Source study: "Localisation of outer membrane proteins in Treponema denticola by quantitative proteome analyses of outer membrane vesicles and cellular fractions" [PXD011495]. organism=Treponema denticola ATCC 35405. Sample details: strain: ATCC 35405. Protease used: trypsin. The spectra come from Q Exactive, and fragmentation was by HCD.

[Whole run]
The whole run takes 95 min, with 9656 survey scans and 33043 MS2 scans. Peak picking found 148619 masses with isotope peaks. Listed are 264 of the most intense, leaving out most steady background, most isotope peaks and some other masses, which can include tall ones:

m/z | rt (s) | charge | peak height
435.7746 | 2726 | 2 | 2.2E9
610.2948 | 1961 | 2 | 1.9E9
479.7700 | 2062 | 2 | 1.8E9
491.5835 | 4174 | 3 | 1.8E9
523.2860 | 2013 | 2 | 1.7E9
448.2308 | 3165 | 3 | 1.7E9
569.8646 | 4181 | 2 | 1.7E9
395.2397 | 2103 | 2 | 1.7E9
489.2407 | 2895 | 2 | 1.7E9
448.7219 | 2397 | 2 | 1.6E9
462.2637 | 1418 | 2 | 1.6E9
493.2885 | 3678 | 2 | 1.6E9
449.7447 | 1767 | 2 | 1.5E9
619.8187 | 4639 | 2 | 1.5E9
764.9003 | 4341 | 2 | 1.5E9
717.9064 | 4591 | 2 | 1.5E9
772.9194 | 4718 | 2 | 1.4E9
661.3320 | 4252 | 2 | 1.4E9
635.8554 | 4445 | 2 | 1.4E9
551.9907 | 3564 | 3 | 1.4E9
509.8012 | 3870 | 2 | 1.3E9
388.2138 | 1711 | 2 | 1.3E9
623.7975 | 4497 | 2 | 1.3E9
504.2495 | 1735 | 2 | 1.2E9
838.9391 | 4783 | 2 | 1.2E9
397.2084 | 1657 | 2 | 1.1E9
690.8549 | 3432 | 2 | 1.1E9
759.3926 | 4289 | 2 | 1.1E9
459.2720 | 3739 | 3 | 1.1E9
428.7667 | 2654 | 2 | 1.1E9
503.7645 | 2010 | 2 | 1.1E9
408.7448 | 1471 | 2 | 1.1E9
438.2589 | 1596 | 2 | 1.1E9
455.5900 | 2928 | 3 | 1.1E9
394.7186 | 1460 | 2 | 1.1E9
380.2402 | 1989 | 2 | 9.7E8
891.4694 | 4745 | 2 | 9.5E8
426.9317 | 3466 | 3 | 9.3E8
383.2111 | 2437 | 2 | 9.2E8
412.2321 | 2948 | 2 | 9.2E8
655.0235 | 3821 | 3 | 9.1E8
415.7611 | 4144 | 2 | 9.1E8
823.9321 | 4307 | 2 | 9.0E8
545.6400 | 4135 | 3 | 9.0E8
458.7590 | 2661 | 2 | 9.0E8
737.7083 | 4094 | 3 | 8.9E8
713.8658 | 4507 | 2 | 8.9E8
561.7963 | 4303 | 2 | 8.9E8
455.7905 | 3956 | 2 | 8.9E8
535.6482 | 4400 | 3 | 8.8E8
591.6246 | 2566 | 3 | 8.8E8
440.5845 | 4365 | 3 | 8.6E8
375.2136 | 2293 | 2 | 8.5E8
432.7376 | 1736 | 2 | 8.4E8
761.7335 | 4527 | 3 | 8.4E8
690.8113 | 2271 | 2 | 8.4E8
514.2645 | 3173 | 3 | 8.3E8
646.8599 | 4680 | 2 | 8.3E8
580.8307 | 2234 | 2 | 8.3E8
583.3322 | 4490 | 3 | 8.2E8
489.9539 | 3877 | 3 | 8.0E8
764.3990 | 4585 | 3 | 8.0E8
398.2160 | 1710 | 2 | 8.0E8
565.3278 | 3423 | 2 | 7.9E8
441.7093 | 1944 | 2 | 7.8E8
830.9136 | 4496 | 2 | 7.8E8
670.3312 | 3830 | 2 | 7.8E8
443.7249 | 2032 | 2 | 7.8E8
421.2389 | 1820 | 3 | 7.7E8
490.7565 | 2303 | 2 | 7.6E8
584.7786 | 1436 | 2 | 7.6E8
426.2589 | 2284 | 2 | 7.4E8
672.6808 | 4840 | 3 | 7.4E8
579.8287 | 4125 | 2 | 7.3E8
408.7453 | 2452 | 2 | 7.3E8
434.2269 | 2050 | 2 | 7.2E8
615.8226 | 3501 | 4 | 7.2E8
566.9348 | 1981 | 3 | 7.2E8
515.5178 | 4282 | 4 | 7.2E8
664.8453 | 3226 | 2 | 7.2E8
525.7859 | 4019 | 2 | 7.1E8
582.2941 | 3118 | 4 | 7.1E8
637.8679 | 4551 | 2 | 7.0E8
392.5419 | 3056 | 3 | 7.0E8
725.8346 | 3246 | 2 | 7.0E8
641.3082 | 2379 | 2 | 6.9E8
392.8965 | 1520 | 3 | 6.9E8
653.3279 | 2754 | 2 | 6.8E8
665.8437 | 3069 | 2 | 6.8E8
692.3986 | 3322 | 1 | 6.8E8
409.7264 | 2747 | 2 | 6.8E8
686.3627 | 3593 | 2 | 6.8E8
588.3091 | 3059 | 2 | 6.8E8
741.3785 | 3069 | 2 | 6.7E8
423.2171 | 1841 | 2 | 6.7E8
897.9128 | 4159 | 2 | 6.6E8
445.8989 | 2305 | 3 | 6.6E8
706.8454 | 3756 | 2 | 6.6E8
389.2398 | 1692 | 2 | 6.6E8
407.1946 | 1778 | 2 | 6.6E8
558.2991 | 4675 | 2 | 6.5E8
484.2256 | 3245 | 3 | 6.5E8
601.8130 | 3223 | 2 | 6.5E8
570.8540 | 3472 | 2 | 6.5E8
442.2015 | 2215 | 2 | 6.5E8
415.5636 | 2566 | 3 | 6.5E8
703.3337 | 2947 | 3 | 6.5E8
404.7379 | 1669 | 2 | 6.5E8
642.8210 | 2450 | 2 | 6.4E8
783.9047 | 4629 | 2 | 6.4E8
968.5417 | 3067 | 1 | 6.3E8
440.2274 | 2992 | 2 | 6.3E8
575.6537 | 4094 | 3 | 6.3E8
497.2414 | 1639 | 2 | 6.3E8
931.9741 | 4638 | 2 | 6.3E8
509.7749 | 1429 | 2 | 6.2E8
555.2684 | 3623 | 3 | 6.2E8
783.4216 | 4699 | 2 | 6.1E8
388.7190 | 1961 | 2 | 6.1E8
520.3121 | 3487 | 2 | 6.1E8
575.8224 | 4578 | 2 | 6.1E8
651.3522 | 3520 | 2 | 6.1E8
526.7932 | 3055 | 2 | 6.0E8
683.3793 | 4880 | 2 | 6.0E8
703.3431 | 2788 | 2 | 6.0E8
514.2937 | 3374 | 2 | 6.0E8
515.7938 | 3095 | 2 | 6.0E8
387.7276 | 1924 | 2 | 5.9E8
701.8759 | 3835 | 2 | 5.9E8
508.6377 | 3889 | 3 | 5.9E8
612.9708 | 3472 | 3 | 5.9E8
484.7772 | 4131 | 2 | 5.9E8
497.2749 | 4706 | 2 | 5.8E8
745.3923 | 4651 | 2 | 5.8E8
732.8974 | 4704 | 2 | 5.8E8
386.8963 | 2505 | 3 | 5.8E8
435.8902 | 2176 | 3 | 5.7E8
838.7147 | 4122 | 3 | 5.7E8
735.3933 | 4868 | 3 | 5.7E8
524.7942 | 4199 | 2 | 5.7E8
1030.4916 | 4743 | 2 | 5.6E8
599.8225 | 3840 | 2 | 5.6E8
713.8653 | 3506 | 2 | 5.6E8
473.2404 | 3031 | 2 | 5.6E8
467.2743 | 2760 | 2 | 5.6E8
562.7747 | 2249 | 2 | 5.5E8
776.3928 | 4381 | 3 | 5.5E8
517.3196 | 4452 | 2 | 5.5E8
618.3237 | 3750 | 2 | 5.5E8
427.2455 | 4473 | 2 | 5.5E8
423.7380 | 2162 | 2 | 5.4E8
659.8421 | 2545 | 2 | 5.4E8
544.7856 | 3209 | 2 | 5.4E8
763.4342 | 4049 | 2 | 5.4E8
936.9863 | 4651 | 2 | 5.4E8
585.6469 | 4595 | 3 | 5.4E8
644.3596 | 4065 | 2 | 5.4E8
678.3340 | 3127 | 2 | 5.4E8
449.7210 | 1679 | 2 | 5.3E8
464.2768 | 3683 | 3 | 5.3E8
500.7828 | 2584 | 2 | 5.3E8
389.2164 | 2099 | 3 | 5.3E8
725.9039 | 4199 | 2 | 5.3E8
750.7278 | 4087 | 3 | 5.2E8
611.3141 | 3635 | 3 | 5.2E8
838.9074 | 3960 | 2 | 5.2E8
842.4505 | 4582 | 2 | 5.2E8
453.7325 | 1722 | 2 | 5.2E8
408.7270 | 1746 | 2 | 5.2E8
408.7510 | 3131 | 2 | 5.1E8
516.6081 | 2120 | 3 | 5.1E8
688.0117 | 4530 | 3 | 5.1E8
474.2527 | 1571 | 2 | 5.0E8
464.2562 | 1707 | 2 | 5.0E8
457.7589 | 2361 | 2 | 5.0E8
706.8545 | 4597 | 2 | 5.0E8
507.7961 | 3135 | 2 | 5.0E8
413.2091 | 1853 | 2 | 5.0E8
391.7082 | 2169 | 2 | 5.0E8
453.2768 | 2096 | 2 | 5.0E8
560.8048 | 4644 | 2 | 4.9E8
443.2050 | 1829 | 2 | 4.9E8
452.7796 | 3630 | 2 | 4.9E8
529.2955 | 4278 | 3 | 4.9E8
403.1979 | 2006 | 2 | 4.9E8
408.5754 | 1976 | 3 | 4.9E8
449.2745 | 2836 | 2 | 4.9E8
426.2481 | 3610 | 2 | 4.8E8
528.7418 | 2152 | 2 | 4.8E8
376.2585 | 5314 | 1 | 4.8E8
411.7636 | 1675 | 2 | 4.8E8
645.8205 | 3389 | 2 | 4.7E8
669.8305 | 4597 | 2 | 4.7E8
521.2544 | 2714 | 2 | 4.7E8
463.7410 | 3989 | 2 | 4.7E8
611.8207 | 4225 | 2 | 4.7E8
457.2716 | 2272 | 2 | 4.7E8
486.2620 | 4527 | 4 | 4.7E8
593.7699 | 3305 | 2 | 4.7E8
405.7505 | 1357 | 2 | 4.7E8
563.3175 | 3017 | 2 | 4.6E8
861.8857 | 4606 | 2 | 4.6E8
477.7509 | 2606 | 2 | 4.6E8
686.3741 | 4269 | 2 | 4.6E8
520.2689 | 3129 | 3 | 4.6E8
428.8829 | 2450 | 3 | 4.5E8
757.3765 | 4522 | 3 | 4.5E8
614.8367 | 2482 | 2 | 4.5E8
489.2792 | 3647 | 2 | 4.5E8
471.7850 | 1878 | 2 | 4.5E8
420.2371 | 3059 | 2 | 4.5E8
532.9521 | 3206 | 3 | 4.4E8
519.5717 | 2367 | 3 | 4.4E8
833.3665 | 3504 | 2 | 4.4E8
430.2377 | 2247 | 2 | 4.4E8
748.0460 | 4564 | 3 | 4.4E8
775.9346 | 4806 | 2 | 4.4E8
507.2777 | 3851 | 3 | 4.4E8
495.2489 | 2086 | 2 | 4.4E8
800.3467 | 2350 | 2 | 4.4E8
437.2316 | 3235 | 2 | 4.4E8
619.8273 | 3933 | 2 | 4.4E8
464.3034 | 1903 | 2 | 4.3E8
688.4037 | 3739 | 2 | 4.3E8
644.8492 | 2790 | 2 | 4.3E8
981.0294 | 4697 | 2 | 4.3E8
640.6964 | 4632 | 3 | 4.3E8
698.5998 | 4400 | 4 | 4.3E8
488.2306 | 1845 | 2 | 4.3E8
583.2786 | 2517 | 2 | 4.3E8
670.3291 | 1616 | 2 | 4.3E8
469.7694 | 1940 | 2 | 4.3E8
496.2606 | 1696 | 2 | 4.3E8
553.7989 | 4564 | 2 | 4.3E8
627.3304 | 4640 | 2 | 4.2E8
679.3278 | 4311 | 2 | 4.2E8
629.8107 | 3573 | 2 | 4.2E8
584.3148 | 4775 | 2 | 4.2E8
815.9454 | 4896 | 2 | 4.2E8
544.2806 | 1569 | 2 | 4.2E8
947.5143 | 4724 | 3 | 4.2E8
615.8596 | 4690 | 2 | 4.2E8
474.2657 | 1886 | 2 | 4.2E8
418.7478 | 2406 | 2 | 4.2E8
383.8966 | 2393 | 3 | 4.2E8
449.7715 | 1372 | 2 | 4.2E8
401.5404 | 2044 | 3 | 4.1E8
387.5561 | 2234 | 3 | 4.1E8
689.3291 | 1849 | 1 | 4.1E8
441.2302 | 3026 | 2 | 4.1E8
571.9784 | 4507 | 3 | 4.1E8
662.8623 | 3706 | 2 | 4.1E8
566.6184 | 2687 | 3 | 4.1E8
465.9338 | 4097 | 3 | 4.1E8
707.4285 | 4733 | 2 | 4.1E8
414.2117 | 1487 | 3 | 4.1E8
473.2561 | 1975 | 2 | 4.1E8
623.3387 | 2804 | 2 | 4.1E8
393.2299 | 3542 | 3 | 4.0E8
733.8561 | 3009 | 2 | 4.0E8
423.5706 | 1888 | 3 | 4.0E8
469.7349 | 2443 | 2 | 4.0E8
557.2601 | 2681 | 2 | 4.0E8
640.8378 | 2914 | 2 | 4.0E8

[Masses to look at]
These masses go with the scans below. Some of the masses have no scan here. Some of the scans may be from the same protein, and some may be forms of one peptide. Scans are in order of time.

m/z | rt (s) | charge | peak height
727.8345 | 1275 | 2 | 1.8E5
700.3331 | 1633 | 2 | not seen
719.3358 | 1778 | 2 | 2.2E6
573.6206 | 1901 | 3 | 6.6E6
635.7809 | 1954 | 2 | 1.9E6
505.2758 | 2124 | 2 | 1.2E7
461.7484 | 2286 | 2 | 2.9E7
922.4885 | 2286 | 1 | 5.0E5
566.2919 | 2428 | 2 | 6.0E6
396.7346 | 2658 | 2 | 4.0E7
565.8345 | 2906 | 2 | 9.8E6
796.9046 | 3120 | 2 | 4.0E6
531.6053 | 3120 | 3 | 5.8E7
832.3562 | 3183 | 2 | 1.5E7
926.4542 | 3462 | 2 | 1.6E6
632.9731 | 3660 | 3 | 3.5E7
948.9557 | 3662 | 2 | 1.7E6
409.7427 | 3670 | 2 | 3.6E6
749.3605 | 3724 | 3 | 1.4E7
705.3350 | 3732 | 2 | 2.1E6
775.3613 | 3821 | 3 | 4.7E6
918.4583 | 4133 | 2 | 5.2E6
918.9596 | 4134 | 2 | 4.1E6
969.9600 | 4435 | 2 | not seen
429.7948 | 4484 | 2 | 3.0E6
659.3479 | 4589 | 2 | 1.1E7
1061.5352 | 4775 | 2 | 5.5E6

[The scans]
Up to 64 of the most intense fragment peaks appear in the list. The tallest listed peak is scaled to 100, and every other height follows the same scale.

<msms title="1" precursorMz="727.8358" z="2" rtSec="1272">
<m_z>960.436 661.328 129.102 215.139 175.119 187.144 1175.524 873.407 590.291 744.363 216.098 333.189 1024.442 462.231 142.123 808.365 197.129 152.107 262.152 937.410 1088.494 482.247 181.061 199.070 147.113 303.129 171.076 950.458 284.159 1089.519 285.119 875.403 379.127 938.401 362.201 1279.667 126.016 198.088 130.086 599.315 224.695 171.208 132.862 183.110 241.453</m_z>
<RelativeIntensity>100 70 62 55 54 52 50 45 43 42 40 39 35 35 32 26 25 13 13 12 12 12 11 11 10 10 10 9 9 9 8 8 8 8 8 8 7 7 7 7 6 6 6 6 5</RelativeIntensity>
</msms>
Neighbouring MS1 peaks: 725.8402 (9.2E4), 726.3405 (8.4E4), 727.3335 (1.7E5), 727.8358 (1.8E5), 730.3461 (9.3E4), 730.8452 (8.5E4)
Peptide: LTSQSEM[+15.9949]AQEASR selected as M+1
Confidence: secure, 99%
Also possible: none
Peak assignments: y1 (175.119), a2 (187.144), b2-H2O (197.129), internal SQ-H2O (198.088), b2 (215.139), internal SQ (216.098), y2 (262.152), b3-H2O (284.159), internal SQS-H2O (285.119), internal SQS (303.129), y3 (333.189), y4 (462.231), y5 (590.291), y6 (661.328), y7-CH4SO (744.363), y7 (808.365), y8-CH4SO (873.407), y8 (937.410), y9-CH4SO (960.436), y9 (1024.442), y10-CH4SO (1088.494), y11-CH4SO (1175.524)

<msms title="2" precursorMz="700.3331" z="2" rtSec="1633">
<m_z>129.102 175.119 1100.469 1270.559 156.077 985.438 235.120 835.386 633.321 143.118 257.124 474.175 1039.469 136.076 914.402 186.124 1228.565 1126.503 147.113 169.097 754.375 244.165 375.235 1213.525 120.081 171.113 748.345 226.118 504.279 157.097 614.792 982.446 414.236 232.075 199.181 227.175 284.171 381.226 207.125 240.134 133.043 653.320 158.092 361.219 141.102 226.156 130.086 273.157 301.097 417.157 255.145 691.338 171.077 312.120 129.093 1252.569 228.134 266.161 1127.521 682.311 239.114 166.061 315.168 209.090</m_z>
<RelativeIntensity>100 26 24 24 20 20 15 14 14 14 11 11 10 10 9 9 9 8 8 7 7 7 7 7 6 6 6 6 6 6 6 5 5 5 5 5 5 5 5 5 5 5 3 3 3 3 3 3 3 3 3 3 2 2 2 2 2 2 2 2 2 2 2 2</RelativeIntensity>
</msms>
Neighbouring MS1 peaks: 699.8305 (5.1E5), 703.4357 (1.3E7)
Peptide: KGSSGFSDEETVR selected as M+1
Confidence: secure, 99%
Also possible: none
Peak assignments: F immonium (120.081), y1-NH3 (158.092), b2-NH3 (169.097), y1 (175.119), b2 (186.124), b3-H2O (255.145), b3 (273.157), y3 (375.235), y4 (504.279), y5 (633.321), y6 (748.345), y7 (835.386), y8 (982.446), y9 (1039.469), y10 (1126.503), y11 (1213.525), y12 (1270.559)

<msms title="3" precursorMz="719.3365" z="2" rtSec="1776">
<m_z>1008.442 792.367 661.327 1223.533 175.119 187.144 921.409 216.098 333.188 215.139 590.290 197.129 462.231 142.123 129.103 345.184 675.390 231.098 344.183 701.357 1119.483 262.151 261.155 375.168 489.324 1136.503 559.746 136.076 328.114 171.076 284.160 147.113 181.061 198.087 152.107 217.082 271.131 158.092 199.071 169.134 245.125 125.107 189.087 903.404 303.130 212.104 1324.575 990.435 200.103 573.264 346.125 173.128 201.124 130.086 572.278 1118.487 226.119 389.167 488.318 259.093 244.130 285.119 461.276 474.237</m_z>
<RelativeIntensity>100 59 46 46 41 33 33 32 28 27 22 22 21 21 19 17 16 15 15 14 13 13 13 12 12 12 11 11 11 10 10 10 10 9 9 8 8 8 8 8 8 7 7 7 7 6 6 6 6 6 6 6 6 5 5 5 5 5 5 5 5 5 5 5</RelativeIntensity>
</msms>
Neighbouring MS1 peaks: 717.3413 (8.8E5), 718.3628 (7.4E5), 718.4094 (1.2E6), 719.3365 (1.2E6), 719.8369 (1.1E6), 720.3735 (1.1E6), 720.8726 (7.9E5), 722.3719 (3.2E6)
Peptide: LTSQSEMAQEASR
Confidence: secure, 99%
Also possible: none
Peak assignments: y1-NH3 (158.092), internal TS-H2O (171.076), y1 (175.119), a2 (187.144), internal TS (189.087), b2-H2O (197.129), internal SQ-H2O (198.087), internal SE-H2O (199.071), internal AQ (200.103), b2 (215.139), internal SQ (216.098), internal SE (217.082), y2-NH3 (245.125), y2 (262.151), b3-H2O (284.160), internal SQS-H2O (285.119), internal SQS (303.130), y3 (333.188), y4 (462.231), y10-H2O²⁺ (559.746), y5-H2O (572.278), y5-NH3 (573.264), y5 (590.290), y6 (661.327), y7 (792.367), y8-H2O (903.404), y8 (921.409), y9-H2O (990.435), y9 (1008.442), y10-H2O (1118.487), y10-NH3 (1119.483), y10 (1136.503), y11 (1223.533), y12 (1324.575)

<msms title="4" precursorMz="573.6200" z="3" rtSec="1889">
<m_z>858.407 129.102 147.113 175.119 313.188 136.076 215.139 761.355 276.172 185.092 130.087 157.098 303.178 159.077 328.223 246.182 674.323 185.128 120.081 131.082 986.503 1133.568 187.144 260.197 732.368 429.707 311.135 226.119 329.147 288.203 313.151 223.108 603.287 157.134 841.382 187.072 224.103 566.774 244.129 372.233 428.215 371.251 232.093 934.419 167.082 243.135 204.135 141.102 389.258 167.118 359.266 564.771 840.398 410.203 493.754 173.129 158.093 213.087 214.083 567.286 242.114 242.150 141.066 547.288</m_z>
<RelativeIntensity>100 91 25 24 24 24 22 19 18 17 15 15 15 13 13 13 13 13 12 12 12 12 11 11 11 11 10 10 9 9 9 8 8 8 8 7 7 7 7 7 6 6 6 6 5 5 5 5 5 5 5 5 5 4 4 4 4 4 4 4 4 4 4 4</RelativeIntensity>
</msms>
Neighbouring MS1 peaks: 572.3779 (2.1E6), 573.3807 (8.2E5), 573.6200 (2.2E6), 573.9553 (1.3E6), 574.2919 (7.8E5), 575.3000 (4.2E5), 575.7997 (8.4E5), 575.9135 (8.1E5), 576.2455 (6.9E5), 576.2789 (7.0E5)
Peptide: unassigned

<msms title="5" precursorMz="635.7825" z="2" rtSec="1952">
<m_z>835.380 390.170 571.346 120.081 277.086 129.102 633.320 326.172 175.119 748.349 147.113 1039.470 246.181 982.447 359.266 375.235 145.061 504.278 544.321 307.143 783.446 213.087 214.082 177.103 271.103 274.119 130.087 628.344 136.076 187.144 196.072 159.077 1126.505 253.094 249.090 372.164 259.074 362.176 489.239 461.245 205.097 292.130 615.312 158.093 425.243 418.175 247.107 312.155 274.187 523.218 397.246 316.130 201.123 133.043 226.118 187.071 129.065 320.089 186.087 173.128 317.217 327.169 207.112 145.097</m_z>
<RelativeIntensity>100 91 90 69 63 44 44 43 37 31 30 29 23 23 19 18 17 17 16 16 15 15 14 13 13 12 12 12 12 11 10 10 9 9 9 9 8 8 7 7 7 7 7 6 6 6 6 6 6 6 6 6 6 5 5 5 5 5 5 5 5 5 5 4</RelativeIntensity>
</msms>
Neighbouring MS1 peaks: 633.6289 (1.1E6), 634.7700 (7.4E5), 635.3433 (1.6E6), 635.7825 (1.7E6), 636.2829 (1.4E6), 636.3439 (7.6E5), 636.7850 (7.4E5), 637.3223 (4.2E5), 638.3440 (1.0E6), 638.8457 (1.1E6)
Peptide: GSSGFSDEETVR
Confidence: secure, 99%
Also possible: none
Peak assignments: F immonium (120.081), b2 (145.061), y1-NH3 (158.093), y1 (175.119), b3-H2O (214.082), b4-H2O (271.103), internal SGF-H2O (274.119), y2 (274.187), internal SGF (292.130), y3 (375.235), b5-H2O (418.175), y4 (504.278), b6 (523.218), y5-H2O (615.312), y5 (633.320), y6 (748.349), y7 (835.380), y8 (982.447), y9 (1039.470), y10 (1126.505)

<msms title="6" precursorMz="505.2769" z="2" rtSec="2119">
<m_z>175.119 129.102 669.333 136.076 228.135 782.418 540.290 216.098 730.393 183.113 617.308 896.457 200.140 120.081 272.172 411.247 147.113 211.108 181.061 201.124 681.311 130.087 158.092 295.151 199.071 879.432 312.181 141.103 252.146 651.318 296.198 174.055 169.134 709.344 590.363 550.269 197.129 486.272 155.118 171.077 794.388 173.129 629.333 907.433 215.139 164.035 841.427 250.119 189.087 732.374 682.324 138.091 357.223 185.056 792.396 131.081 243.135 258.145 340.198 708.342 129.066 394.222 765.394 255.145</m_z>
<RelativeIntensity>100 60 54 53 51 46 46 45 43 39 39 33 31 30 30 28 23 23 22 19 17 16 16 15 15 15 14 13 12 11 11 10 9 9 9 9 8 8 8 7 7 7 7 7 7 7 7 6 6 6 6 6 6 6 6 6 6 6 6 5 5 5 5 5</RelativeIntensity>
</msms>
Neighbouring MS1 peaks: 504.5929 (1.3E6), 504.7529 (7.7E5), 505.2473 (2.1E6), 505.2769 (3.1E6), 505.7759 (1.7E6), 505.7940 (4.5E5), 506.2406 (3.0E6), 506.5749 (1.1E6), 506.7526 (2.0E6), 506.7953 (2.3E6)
Peptide: INLEEVHR
Confidence: secure, 99%
Also possible: none
Peak assignments: y1-NH3 (158.092), y1 (175.119), a2 (200.140), b2-NH3 (211.108), internal LE-CO (215.139), b2 (228.135), internal LE (243.135), y2-NH3 (295.151), y2 (312.181), y3-NH3 (394.222), y3 (411.247), y4 (540.290), y5-H2O (651.318), y5 (669.333), y6-NH3 (765.394), y6 (782.418), y7-NH3 (879.432), y7 (896.457)

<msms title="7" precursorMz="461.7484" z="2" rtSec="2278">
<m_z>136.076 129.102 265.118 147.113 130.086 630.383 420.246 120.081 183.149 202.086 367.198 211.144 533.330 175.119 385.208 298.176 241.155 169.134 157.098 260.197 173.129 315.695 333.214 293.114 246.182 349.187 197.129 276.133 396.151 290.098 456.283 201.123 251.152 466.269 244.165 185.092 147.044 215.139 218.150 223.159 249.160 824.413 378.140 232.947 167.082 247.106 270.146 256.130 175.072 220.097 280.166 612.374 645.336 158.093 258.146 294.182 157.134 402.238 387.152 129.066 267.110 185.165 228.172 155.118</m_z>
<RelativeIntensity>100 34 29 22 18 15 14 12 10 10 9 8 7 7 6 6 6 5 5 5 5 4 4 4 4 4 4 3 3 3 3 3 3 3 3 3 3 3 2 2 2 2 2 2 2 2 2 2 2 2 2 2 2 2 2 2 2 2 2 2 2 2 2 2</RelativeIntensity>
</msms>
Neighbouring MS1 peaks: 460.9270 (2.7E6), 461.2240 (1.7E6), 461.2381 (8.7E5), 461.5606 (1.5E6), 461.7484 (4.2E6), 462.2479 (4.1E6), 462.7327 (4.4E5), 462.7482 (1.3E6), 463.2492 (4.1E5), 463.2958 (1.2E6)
Peptide: YEPLSSVK
Confidence: secure, 99%
Also possible: none
Peak assignments: y1-H2O (129.102), y1-NH3 (130.086), Y immonium (136.076), y1 (147.113), internal LS-CO (173.129), internal SS (175.072), internal PL-CO (183.149), internal LS (201.123), internal PL (211.144), y2-H2O (228.172), y2 (246.182), a2 (265.118), internal PLS-H2O (280.166), b2 (293.114), internal PLS (298.176), y6²⁺ (315.695), y3 (333.214), internal PLSS (385.208), y4-H2O (402.238), y4 (420.246), y5 (533.330), y6-H2O (612.374), y6 (630.383)

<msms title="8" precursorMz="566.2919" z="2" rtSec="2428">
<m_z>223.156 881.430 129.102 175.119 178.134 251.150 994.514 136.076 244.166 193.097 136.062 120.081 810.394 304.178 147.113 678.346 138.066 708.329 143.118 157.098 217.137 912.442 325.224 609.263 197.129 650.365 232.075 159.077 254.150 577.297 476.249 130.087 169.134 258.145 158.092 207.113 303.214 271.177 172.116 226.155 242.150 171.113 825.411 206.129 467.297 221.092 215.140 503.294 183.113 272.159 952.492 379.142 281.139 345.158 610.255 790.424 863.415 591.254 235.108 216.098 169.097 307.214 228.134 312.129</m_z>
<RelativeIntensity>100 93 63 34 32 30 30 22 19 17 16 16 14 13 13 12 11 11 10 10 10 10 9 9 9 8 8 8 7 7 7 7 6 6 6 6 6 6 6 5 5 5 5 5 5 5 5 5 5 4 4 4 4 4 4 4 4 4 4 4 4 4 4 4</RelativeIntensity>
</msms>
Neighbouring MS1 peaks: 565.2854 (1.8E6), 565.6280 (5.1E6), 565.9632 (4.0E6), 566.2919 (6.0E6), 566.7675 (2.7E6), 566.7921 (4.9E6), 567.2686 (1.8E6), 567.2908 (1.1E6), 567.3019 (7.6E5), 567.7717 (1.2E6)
Peptide: HIAC[+57.0215]FSQIR
Confidence: secure, 99%
Also possible: none
Peak assignments: F immonium (120.081), y1-NH3 (158.092), y1 (175.119), internal FS-CO (207.113), internal SQ (216.098), a2 (223.156), internal AC[+57.0215] (232.075), internal FS (235.108), internal QI (242.150), b2 (251.150), y2-NH3 (271.177), b3-H2O (304.178), internal IAC[+57.0215] (345.158), internal AC[+57.0215]F (379.142), internal FSQI (476.249), y4 (503.294), y5 (650.365), y6 (810.394), y7-H2O (863.415), y7 (881.430), y8 (994.514)

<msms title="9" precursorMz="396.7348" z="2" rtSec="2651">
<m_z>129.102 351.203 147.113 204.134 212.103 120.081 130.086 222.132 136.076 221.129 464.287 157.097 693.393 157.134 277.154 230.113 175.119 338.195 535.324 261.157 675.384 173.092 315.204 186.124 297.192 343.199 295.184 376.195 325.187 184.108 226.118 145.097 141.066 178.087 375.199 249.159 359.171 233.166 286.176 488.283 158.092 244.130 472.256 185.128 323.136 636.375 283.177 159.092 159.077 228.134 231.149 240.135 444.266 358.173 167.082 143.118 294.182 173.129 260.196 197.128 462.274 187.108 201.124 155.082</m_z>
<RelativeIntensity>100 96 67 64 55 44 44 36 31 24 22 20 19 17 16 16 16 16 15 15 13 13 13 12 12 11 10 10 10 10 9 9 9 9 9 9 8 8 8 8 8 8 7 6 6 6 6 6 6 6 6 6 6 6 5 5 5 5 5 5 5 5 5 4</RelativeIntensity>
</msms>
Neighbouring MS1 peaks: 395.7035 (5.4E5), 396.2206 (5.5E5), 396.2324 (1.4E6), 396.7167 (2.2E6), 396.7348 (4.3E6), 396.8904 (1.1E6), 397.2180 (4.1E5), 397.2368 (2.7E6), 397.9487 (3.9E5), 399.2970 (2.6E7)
Peptide: VGTAIFGK
Confidence: secure, 99%
Also possible: none
Peak assignments: F immonium (120.081), a2 (129.102), y1-NH3 (130.086), internal GT-H2O (141.066), internal TA-CO (145.097), y1 (147.113), internal TA-H2O (155.082), b2 (157.097), internal AI-CO (157.134), internal GT (159.077), internal TA (173.092), internal AI (185.128), y2-H2O (186.124), y2-NH3 (187.108), y2 (204.134), internal GTA-H2O (212.103), internal GTA (230.113), b3-H2O (240.135), internal TAI (286.176), y7-H2O²⁺ (338.195), internal GTAI (343.199), y3 (351.203), y4 (464.287), y5 (535.324), y6 (636.375), y7-H2O (675.384), y7 (693.393)

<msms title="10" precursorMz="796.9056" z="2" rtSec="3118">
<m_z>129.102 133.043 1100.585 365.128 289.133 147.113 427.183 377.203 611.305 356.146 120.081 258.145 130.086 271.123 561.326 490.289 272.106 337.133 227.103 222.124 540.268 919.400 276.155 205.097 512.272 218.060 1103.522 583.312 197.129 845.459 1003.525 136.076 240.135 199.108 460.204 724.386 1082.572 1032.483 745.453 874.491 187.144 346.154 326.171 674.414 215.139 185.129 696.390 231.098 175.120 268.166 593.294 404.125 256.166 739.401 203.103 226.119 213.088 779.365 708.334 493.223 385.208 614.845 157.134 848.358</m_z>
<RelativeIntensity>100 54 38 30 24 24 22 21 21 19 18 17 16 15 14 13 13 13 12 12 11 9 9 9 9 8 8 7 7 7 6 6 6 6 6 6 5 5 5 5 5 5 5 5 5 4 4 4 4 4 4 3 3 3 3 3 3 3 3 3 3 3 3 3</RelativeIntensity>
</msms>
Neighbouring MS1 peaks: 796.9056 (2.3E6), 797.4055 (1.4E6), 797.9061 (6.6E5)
Peptide: FGC[+57.0215]KPEEALALTEK
Confidence: secure, 99%
Also possible: none
Peak assignments: F immonium (120.081), y1-H2O (129.102), y1-NH3 (130.086), C(cam) immonium (133.043), y1 (147.113), b2 (205.097), internal ALA (256.166), y2-H2O (258.145), y2 (276.155), a3 (337.133), internal GC[+57.0215]K (346.154), internal PEE (356.146), b3 (365.128), y3 (377.203), internal EALA (385.208), internal PEEA (427.183), b8²⁺ (460.204), y4 (490.289), b4 (493.223), internal PEEAL (540.268), y5 (561.326), internal PEEALA (611.305), y11²⁺ (614.845), y6 (674.414), y7 (745.453), b7 (848.358), y8 (874.491), b8 (919.400), y9 (1003.525), b9 (1032.483), y10-H2O (1082.572), y10 (1100.585), b10 (1103.522)

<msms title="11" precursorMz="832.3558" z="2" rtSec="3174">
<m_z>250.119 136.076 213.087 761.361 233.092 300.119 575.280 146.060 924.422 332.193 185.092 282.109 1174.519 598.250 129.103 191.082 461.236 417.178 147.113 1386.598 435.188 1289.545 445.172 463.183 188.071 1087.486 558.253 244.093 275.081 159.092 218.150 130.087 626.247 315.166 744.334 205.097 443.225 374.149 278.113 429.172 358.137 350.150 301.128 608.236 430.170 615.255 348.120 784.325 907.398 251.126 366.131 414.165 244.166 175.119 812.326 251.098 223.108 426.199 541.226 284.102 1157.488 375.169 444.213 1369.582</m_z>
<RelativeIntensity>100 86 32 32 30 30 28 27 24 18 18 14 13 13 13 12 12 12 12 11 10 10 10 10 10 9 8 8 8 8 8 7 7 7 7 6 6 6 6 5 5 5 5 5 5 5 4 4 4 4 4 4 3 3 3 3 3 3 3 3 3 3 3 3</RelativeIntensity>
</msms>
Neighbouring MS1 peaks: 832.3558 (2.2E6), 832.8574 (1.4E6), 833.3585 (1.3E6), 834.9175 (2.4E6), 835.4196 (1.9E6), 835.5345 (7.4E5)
Peptide: NYPDSYYWNENAK
Confidence: secure, 99%
Also possible: none
Peak assignments: y1-H2O (129.103), y1-NH3 (130.087), Y immonium (136.076), y1 (147.113), W immonium (159.092), internal PD-CO (185.092), internal PD (213.087), y2 (218.150), internal NE (244.093), a2 (250.119), b2 (278.113), internal PDS-H2O (282.109), internal PDS (300.119), internal WN (301.128), y3-NH3 (315.166), y3 (332.193), internal DSY-H2O (348.120), internal YW (350.150), b3-NH3 (358.137), internal DSY (366.131), b3 (375.169), internal SYY (414.165), internal NENA (429.172), internal WNE (430.170), y4-H2O (443.225), y4-NH3 (444.213), y4 (461.236), internal YPDS (463.183), y5-NH3 (558.253), y5 (575.280), internal PDSYY (626.247), y6-NH3 (744.334), y6 (761.361), internal PDSYYW (812.326), y7-NH3 (907.398), y7 (924.422), y8 (1087.486), y9-NH3 (1157.488), y9 (1174.519), y10 (1289.545), y11-NH3 (1369.582), y11 (1386.598)

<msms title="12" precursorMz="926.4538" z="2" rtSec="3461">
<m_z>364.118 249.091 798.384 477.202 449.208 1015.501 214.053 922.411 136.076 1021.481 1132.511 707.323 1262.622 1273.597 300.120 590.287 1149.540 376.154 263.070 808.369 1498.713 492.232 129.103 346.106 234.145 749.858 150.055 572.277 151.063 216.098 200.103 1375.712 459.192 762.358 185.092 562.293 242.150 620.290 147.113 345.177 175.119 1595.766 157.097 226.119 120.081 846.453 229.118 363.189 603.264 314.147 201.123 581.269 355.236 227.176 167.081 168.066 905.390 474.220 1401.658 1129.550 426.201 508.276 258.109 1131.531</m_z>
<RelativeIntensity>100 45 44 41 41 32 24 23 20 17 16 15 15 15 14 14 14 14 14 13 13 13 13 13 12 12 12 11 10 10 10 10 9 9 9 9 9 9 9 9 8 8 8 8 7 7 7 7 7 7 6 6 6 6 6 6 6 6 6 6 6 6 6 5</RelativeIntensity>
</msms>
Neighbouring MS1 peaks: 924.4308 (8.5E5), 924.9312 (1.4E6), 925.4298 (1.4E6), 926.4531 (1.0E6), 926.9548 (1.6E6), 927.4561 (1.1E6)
Peptide: TM[+15.9949]DILIQVNTSQEESK
Confidence: secure, 99%
Also possible: none
Peak assignments: y1-H2O (129.103), y1 (147.113), b2-CH4SO (185.092), internal DI-CO (201.123), internal NT (216.098), internal IL (227.176), internal DI (229.118), y2 (234.145), internal IQ (242.150), b2 (249.091), internal QE (258.109), internal M[+15.9949]D (263.070), b3-CH4SO (300.120), y3-H2O (345.177), b3-H2O (346.106), internal LIQ (355.236), y3 (363.189), b3 (364.118), internal M[+15.9949]DI (376.154), a4 (449.208), b4-H2O (459.192), y4-H2O (474.220), b4 (477.202), y4 (492.232), a5 (562.293), b5-H2O (572.277), b5 (590.287), y5-NH3 (603.264), y5 (620.290), y6 (707.323), y7 (808.369), y8-NH3 (905.390), y8 (922.411), y9 (1021.481), y10-H2O (1131.531), y10-NH3 (1132.511), y10 (1149.540), y11 (1262.622), y12 (1375.712)

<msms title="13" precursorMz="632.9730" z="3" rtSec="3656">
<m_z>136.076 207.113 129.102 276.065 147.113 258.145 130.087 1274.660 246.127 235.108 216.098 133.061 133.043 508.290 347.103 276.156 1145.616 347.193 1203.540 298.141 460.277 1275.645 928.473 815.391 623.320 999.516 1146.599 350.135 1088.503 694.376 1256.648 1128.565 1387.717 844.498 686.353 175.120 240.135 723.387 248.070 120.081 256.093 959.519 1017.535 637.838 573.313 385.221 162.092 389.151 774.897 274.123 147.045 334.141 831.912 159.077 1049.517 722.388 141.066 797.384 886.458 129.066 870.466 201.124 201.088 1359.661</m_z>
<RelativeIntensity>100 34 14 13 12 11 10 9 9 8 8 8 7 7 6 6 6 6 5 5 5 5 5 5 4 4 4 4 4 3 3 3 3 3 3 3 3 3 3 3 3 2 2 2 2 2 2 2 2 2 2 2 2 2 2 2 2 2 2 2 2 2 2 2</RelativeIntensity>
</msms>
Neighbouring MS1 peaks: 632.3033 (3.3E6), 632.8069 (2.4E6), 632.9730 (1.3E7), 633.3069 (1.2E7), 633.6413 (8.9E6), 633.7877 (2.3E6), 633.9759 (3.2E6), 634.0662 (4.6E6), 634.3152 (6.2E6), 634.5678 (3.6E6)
Peptide: YADC[+57.0215]IESVDRLDLAEK
Confidence: secure, 99%
Also possible: none
Peak assignments: y1-H2O (129.102), y1-NH3 (130.087), C(cam) immonium (133.043), Y immonium (136.076), y1 (147.113), internal AE (201.088), a2 (207.113), b2 (235.108), internal C[+57.0215]I-CO (246.127), internal DC[+57.0215]-CO (248.070), y2-H2O (258.145), internal C[+57.0215]I (274.123), internal DC[+57.0215] (276.065), y2 (276.156), internal ADC[+57.0215] (347.103), y3 (347.193), b3 (350.135), internal DRL (385.221), internal DC[+57.0215]I (389.151), y4 (460.277), y10²⁺ (573.313), y11²⁺ (637.838), y12²⁺ (694.376), y14²⁺ (831.912), y7 (844.498), y8 (959.519), y10 (1145.616), y11-H2O (1256.648), y11 (1274.660)

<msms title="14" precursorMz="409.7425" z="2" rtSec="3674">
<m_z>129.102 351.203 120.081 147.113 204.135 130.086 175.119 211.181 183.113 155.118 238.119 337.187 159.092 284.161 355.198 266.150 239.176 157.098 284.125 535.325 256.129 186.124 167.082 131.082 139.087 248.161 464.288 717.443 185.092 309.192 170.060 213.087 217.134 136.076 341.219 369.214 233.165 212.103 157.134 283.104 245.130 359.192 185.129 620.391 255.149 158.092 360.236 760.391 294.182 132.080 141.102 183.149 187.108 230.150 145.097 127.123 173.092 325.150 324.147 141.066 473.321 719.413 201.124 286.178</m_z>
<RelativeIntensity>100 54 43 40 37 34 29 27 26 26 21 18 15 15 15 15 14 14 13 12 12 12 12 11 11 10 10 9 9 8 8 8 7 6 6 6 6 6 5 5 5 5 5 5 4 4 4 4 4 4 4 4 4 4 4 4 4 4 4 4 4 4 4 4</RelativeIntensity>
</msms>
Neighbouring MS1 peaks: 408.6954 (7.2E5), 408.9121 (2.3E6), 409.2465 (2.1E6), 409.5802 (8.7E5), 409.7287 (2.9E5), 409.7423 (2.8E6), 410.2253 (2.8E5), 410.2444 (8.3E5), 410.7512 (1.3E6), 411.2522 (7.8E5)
Compared with scan 9, this peptide measures about 26.02 Da heavier. Shared peaks include that scan's y1, y2, y3, y4 and y5. Moved by the same mass: that scan's b2 to 183.113.
Peptide: [+26.0157]-VGTAIFGK
Confidence: probable, 90%
Also possible: none
Peak assignments: F immonium (120.081), y1-H2O (129.102), y1-NH3 (130.086), internal TA-CO (145.097), y1 (147.113), a2 (155.118), internal AI-CO (157.134), internal TA (173.092), b2 (183.113), internal AI (185.129), y2-H2O (186.124), y2-NH3 (187.108), y2 (204.135), b3-H2O (266.150), b3 (284.161), internal TAI (286.178), b4-H2O (337.187), y3 (351.203), b4 (355.198), y4 (464.288), y5 (535.325)

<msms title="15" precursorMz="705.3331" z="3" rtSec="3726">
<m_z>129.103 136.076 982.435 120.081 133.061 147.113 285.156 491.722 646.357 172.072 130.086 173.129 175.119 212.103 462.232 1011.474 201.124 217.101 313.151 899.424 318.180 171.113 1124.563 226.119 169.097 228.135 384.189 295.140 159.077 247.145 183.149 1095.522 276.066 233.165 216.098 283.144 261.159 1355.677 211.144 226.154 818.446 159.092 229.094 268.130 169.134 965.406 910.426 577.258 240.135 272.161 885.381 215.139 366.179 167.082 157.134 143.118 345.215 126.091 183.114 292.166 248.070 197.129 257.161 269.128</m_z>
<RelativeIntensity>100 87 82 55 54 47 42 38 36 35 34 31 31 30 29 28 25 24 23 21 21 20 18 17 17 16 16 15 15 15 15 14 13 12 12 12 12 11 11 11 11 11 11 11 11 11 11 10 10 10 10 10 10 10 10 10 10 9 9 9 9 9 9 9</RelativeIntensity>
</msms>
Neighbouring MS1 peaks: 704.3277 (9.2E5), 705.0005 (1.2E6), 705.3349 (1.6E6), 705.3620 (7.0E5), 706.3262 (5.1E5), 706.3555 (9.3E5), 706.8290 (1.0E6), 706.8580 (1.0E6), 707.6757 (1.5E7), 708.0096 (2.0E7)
Peptide: DC[+57.0215]PNTAVFIIPGNHDSAER selected as M+1
Confidence: probable, 90%
Also possible: none
Peak assignments: F immonium (120.081), y1 (175.119), a2 (248.070), internal PGN (269.128), internal TAV (272.161), b2 (276.066), internal PNT-H2O (295.140), internal PNT (313.151), internal AVF (318.180), internal PNTA (384.189), y4 (462.232), y9²⁺ (491.722), y5 (577.258), y8 (885.381), y9-NH3 (965.406), y9 (982.435), y10 (1095.522), y12 (1355.677)

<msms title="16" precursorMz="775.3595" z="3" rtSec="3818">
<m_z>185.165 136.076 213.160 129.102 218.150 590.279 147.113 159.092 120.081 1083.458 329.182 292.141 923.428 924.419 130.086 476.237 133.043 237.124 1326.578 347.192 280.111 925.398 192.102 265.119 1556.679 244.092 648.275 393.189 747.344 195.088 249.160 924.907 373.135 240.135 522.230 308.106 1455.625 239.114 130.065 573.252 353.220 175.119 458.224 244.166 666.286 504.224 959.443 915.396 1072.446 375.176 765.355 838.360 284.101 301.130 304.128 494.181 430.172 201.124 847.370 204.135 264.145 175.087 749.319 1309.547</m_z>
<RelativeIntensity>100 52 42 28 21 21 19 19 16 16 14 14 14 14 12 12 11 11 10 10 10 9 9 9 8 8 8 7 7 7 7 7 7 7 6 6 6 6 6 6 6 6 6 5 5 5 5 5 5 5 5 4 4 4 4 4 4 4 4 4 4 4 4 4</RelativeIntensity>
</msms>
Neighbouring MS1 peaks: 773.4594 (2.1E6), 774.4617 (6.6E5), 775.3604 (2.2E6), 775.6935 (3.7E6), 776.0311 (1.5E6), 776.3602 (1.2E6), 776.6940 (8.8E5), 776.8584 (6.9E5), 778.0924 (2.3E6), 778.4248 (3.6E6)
Peptide: VLYTPGHTEGSVC[+57.0215]FWNEEAK
Confidence: secure, 99%
Also possible: none
Peak assignments: F immonium (120.081), y1-H2O (129.102), y1-NH3 (130.086), C(cam) immonium (133.043), Y immonium (136.076), y1 (147.113), W immonium (159.092), a2 (185.165), internal GH (195.088), y2-NH3 (201.124), b2 (213.160), y2 (218.150), internal YT-CO (237.124), internal HT (239.114), internal NE (244.092), internal YT (265.119), internal C[+57.0215]F-CO (280.111), internal PGH (292.141), internal WN (301.130), internal C[+57.0215]F (308.106), y3-H2O (329.182), y3 (347.192), internal NEE (373.135), internal TPGH (393.189), internal WNE (430.172), y4-H2O (458.224), y4 (476.237), internal PGHTE (522.230), y5-NH3 (573.252), y5 (590.279), y14-H2O²⁺ (838.360), y14²⁺ (847.370), y16-H2O²⁺ (915.396), y7 (923.428), y8 (1083.458), y11-NH3 (1309.547), y11 (1326.578), y12 (1455.625), y13 (1556.679)

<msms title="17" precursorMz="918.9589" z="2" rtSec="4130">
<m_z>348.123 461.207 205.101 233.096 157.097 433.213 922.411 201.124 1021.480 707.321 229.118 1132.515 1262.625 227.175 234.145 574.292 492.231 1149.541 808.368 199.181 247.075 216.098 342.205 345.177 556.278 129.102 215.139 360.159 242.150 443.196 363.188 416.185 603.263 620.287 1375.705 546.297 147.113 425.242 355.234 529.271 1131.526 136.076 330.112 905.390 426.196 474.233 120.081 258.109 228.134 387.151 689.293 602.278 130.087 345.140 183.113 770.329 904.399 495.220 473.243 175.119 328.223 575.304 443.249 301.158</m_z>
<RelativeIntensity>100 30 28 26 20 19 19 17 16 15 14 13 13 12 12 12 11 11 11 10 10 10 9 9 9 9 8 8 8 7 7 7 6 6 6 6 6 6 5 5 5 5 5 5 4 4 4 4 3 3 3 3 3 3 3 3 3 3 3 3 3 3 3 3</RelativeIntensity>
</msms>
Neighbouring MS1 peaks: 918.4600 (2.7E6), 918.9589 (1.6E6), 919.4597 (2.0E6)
Peptide: TMDILIQVNTSQEESK selected as M+1
Confidence: secure, 99%
Also possible: none
Peak assignments: y1-H2O (129.102), y1-NH3 (130.087), y1 (147.113), internal IL-CO (199.181), internal DI-CO (201.124), a2 (205.101), internal NT (216.098), internal IL (227.175), internal QV (228.134), internal DI (229.118), b2 (233.096), y2 (234.145), internal IQ (242.150), internal MD (247.075), internal QE (258.109), b3-H2O (330.112), internal DIL (342.205), internal SQE (345.140), y3-H2O (345.177), b3 (348.123), internal LIQ (355.234), internal MDI (360.159), y3 (363.188), internal QEE (387.151), a4 (433.213), b4-H2O (443.196), b4 (461.207), internal MDIL (473.243), y4 (492.231), a5 (546.297), b5-H2O (556.278), b5 (574.292), y5-H2O (602.278), y5-NH3 (603.263), y5 (620.287), y6 (707.321), y7 (808.368), y8-H2O (904.399), y8-NH3 (905.390), y8 (922.411), y9 (1021.480), y10-H2O (1131.526), y10-NH3 (1132.515), y10 (1149.541), y11 (1262.625), y12 (1375.705)

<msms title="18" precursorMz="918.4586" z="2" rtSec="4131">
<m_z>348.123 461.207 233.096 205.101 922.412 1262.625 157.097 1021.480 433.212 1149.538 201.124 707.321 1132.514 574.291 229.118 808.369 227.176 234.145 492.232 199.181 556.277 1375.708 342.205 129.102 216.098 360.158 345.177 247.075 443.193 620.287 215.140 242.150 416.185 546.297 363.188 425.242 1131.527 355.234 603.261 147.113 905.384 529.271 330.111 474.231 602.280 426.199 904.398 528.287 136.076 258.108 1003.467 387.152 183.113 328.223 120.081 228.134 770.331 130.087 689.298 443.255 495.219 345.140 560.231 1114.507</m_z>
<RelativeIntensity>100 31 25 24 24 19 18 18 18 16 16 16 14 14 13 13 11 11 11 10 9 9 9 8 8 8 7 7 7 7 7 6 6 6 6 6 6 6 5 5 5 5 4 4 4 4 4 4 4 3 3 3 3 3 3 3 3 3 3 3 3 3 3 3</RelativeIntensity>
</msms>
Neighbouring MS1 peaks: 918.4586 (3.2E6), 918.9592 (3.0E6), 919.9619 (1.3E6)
Relative to scan 12, this peptide measures about 15.99 Da lighter. Recurring here: that scan's y5, y6, y7, y8, y9, y10, y11 and y12. Moved by the same mass: scan 12's b2 to 233.096, b3 to 348.123, b4 to 461.207, b5 to 574.291.
Peptide: TMDILIQVNTSQEESK
Confidence: secure, 99%
Also possible: none
Peak assignments: y1-H2O (129.102), y1-NH3 (130.087), y1 (147.113), internal IL-CO (199.181), internal DI-CO (201.124), a2 (205.101), internal NT (216.098), internal IL (227.176), internal QV (228.134), internal DI (229.118), b2 (233.096), y2 (234.145), internal IQ (242.150), internal MD (247.075), internal QE (258.108), b3-H2O (330.111), internal DIL (342.205), internal SQE (345.140), y3-H2O (345.177), b3 (348.123), internal LIQ (355.234), internal MDI (360.158), y3 (363.188), internal QEE (387.152), a4 (433.212), b4-H2O (443.193), b4 (461.207), y4 (492.232), a5 (546.297), b5-H2O (556.277), b5 (574.291), y5-H2O (602.280), y5-NH3 (603.261), y5 (620.287), y6 (707.321), y7 (808.369), y8-H2O (904.398), y8-NH3 (905.384), y8 (922.412), y9-H2O (1003.467), y9 (1021.480), y10-H2O (1131.527), y10-NH3 (1132.514), y10 (1149.538), y11 (1262.625), y12 (1375.708)

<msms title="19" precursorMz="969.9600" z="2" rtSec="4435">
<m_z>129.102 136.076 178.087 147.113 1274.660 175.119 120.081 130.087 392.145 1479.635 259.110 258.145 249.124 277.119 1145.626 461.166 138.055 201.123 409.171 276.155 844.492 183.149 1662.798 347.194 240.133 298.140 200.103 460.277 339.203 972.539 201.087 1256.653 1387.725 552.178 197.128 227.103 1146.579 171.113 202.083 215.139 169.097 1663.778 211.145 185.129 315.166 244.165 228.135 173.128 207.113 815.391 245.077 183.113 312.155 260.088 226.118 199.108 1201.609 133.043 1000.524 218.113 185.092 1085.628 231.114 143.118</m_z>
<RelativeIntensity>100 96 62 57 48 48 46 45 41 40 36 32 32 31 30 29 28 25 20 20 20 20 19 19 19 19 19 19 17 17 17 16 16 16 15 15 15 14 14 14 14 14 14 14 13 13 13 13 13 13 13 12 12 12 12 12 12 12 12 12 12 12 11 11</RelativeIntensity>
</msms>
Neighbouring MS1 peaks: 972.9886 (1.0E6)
Against scan 13, the neutral mass is about 42.01 Da heavier. Recurring here: that scan's y1, y2, y3, y4, y7, y10 and y11. Shifted by that mass: scan 13's b2 to 277.119, b3 to 392.145.
Peptide: [+42.0106]-YADC[+57.0215]IESVDRLDLAEK
Confidence: probable, 90%
Also possible: none
Peak assignments: y1-H2O (129.102), y1-NH3 (130.087), C(cam) immonium (133.043), Y immonium (136.076), y1 (147.113), a1 (178.087), internal LA (185.129), internal AE (201.087), a2 (249.124), y2-H2O (258.145), b2-H2O (259.110), y2 (276.155), b2 (277.119), y3 (347.194), b3 (392.145), y4 (460.277), b4 (552.178), y7 (844.492), y10 (1145.626), y11-H2O (1256.653), y11 (1274.660), y12 (1387.725), b12 (1479.635), y14 (1662.798), b14 (1663.778)

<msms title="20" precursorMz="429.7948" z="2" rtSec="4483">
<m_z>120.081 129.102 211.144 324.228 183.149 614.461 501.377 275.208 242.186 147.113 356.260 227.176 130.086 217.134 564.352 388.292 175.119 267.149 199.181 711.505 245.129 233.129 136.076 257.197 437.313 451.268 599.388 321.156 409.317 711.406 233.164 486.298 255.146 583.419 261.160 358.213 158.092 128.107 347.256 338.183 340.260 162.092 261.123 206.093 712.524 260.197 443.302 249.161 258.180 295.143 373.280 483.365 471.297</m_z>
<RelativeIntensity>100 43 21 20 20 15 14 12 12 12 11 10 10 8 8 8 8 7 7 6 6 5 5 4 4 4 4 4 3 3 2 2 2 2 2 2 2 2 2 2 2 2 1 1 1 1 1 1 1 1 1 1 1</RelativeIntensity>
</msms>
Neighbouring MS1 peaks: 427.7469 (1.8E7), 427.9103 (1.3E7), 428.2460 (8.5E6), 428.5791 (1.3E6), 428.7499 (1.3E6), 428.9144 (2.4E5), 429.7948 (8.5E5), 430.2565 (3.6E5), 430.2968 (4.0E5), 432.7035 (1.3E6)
Peptide: FLPLLKK
Confidence: probable, 90%
Also possible: none
Peak assignments: F immonium (120.081), y1-H2O (129.102), y1-NH3 (130.086), y1 (147.113), internal LP-CO (183.149), internal LL-CO (199.181), internal LP (211.144), internal LL (227.176), a2 (233.164), internal LK (242.186), y2-H2O (257.197), y2-NH3 (258.180), b2 (261.160), y2 (275.208), internal LPL (324.228), y6²⁺ (356.260), b3 (358.213), y3 (388.292), internal LPLL (437.313), a4 (443.302), b4 (471.297), y4-H2O (483.365), y4 (501.377)

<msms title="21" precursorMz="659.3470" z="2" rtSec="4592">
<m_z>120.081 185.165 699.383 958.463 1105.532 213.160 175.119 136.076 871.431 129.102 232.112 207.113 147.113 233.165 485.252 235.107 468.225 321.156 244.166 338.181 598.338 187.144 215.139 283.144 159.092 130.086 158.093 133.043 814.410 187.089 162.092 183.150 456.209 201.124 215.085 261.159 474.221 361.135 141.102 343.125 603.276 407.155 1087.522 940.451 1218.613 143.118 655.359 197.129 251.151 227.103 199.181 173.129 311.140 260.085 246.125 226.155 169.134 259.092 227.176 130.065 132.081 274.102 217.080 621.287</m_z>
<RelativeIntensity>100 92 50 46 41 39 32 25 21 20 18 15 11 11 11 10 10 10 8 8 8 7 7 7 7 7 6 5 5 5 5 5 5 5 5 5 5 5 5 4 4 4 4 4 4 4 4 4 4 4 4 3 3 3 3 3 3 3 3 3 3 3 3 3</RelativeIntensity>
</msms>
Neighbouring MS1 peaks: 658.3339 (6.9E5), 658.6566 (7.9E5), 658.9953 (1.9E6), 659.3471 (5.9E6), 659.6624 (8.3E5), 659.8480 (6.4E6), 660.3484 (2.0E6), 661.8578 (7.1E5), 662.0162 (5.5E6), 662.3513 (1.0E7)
Peptide: VLFSGDTLFYR
Confidence: secure, 99%
Also possible: none
Peak assignments: F immonium (120.081), Y immonium (136.076), y1-NH3 (158.093), y1 (175.119), a2 (185.165), internal TL-CO (187.144), internal TL-H2O (197.129), internal FS-CO (207.113), b2 (213.160), internal TL (215.139), internal DT (217.080), internal LF-CO (233.165), internal FS (235.107), internal LF (261.159), internal GDT (274.102), internal FY-CO (283.144), internal FY (311.140), y2-NH3 (321.156), y2 (338.181), internal SGDT (361.135), internal FSGD (407.155), y3-NH3 (468.225), y3 (485.252), y4 (598.338), y5 (699.383), y6 (814.410), y7 (871.431), y8-H2O (940.451), y8 (958.463), y9-H2O (1087.522), y9 (1105.532), y10 (1218.613)

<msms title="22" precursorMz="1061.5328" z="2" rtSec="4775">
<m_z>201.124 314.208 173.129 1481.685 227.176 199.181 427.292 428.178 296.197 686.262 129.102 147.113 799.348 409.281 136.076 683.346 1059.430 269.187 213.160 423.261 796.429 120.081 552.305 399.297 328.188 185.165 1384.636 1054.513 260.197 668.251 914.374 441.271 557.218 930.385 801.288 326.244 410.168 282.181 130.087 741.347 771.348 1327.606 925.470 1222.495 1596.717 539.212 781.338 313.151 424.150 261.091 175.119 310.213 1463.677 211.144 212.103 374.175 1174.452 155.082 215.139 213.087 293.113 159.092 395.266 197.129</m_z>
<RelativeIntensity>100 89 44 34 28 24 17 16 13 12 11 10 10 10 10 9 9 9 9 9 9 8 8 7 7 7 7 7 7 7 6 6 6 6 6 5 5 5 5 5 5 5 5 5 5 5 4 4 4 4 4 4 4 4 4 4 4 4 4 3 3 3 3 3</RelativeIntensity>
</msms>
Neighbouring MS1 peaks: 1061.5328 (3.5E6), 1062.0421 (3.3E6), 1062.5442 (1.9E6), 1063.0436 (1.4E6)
Peptide: TVLLVDPGGTDEELMEYLK
Confidence: secure, 99%
Also possible: none
Peak assignments: y1-H2O (129.102), y1-NH3 (130.087), Y immonium (136.076), y1 (147.113), internal PG (155.082), a2 (173.129), internal VL-CO (185.165), internal LL-CO (199.181), b2 (201.124), internal PGG (212.103), internal DP (213.087), internal VL (213.160), internal LL (227.176), y2 (260.197), internal ME (261.091), internal EY (293.113), b3-H2O (296.197), internal PGGT (313.151), b3 (314.208), internal VLL (326.244), internal LVD (328.188), internal ELM (374.175), a4 (399.297), b4-H2O (409.281), y3 (423.261), b4 (427.292), internal PGGTD (428.178), internal LLVD (441.271), y4 (552.305), internal PGGTDE (557.218), y5 (683.346), y13²⁺ (741.347), y6 (796.429), y7 (925.470), y8 (1054.513), y11 (1327.606), y12 (1384.636), y13-H2O (1463.677), y13 (1481.685), y14 (1596.717)

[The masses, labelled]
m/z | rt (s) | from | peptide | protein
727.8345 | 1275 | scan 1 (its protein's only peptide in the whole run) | LTSQSEM[+15.9949]AQEASR selected as M+1 | sbcD (rests on one peptide)
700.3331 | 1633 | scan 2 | KGSSGFSDEETVR selected as M+1 | Transglycosylase, SLT family (Q73KD8)
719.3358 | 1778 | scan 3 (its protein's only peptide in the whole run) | LTSQSEMAQEASR | sbcD (rests on one peptide)
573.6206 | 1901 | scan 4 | unknown | -
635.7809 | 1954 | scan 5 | GSSGFSDEETVR | Transglycosylase, SLT family (Q73KD8)
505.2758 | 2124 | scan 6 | INLEEVHR | Pyridoxal phosphate homeostasis protein (Q73KA4)
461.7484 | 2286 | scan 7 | YEPLSSVK | Pyridoxal phosphate homeostasis protein (Q73KA4)
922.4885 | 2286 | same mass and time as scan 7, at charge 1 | YEPLSSVK | Pyridoxal phosphate homeostasis protein (Q73KA4)
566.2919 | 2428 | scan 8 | HIAC[+57.0215]FSQIR | Metallo-beta-lactamase family protein (Q73JL5)
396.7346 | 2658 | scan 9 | VGTAIFGK | Pyridoxal phosphate homeostasis protein (Q73KA4)
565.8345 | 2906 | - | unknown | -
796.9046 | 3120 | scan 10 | FGC[+57.0215]KPEEALALTEK | Pyridoxal phosphate homeostasis protein (Q73KA4)
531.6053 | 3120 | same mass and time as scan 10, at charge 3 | FGC[+57.0215]KPEEALALTEK | Pyridoxal phosphate homeostasis protein (Q73KA4)
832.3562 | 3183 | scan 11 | NYPDSYYWNENAK | Pyridoxal phosphate homeostasis protein (Q73KA4)
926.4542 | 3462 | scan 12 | TM[+15.9949]DILIQVNTSQEESK | Pyridoxal phosphate homeostasis protein (Q73KA4)
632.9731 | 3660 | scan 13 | YADC[+57.0215]IESVDRLDLAEK | Pyridoxal phosphate homeostasis protein (Q73KA4)
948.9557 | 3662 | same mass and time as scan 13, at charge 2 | YADC[+57.0215]IESVDRLDLAEK | Pyridoxal phosphate homeostasis protein (Q73KA4)
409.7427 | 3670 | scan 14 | [+26.0157]-VGTAIFGK | Pyridoxal phosphate homeostasis protein (Q73KA4)
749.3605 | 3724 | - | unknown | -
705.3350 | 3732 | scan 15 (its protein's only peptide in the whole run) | DC[+57.0215]PNTAVFIIPGNHDSAER selected as M+1 | sbcD (rests on one peptide)
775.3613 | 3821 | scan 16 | VLYTPGHTEGSVC[+57.0215]FWNEEAK | Metallo-beta-lactamase family protein (Q73JL5)
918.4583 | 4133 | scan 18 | TMDILIQVNTSQEESK | Pyridoxal phosphate homeostasis protein (Q73KA4)
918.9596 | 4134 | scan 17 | TMDILIQVNTSQEESK selected as M+1 | Pyridoxal phosphate homeostasis protein (Q73KA4)
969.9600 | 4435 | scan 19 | [+42.0106]-YADC[+57.0215]IESVDRLDLAEK | Pyridoxal phosphate homeostasis protein (Q73KA4)
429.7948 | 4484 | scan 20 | FLPLLKK | ABC transporter, ATP-binding protein, HlyB family (Q73RA6)
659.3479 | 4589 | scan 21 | VLFSGDTLFYR | Metallo-beta-lactamase family protein (Q73JL5)
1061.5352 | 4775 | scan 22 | TVLLVDPGGTDEELMEYLK | Metallo-beta-lactamase family protein (Q73JL5)

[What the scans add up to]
- Scans 1, 3 and 15: 2 peptides of Nuclease SbcCD subunit D (sbcD, Q73RC0). These scans cover residues 73-91 and 148-160 of its 383 residues.
- Scans 2 and 5: 2 peptides of Transglycosylase, SLT family (TDE_2280, Q73KD8). These scans cover residues 442-454 of its 688 residues.
- Scans 6, 7, 9, 10, 11, 12, 13, 14, 17, 18 and 19: 7 peptides of Pyridoxal phosphate homeostasis protein (TDE_2315, Q73KA4). These scans cover residues 36-43, 96-103, 123-138, 149-178, 251-258 and 260-272 of its 275 residues.
- Scans 8, 16, 21 and 22: 4 peptides of Metallo-beta-lactamase family protein (TDE_2403, Q73JL5). These scans cover residues 24-42, 94-102 and 132-162 of its 213 residues.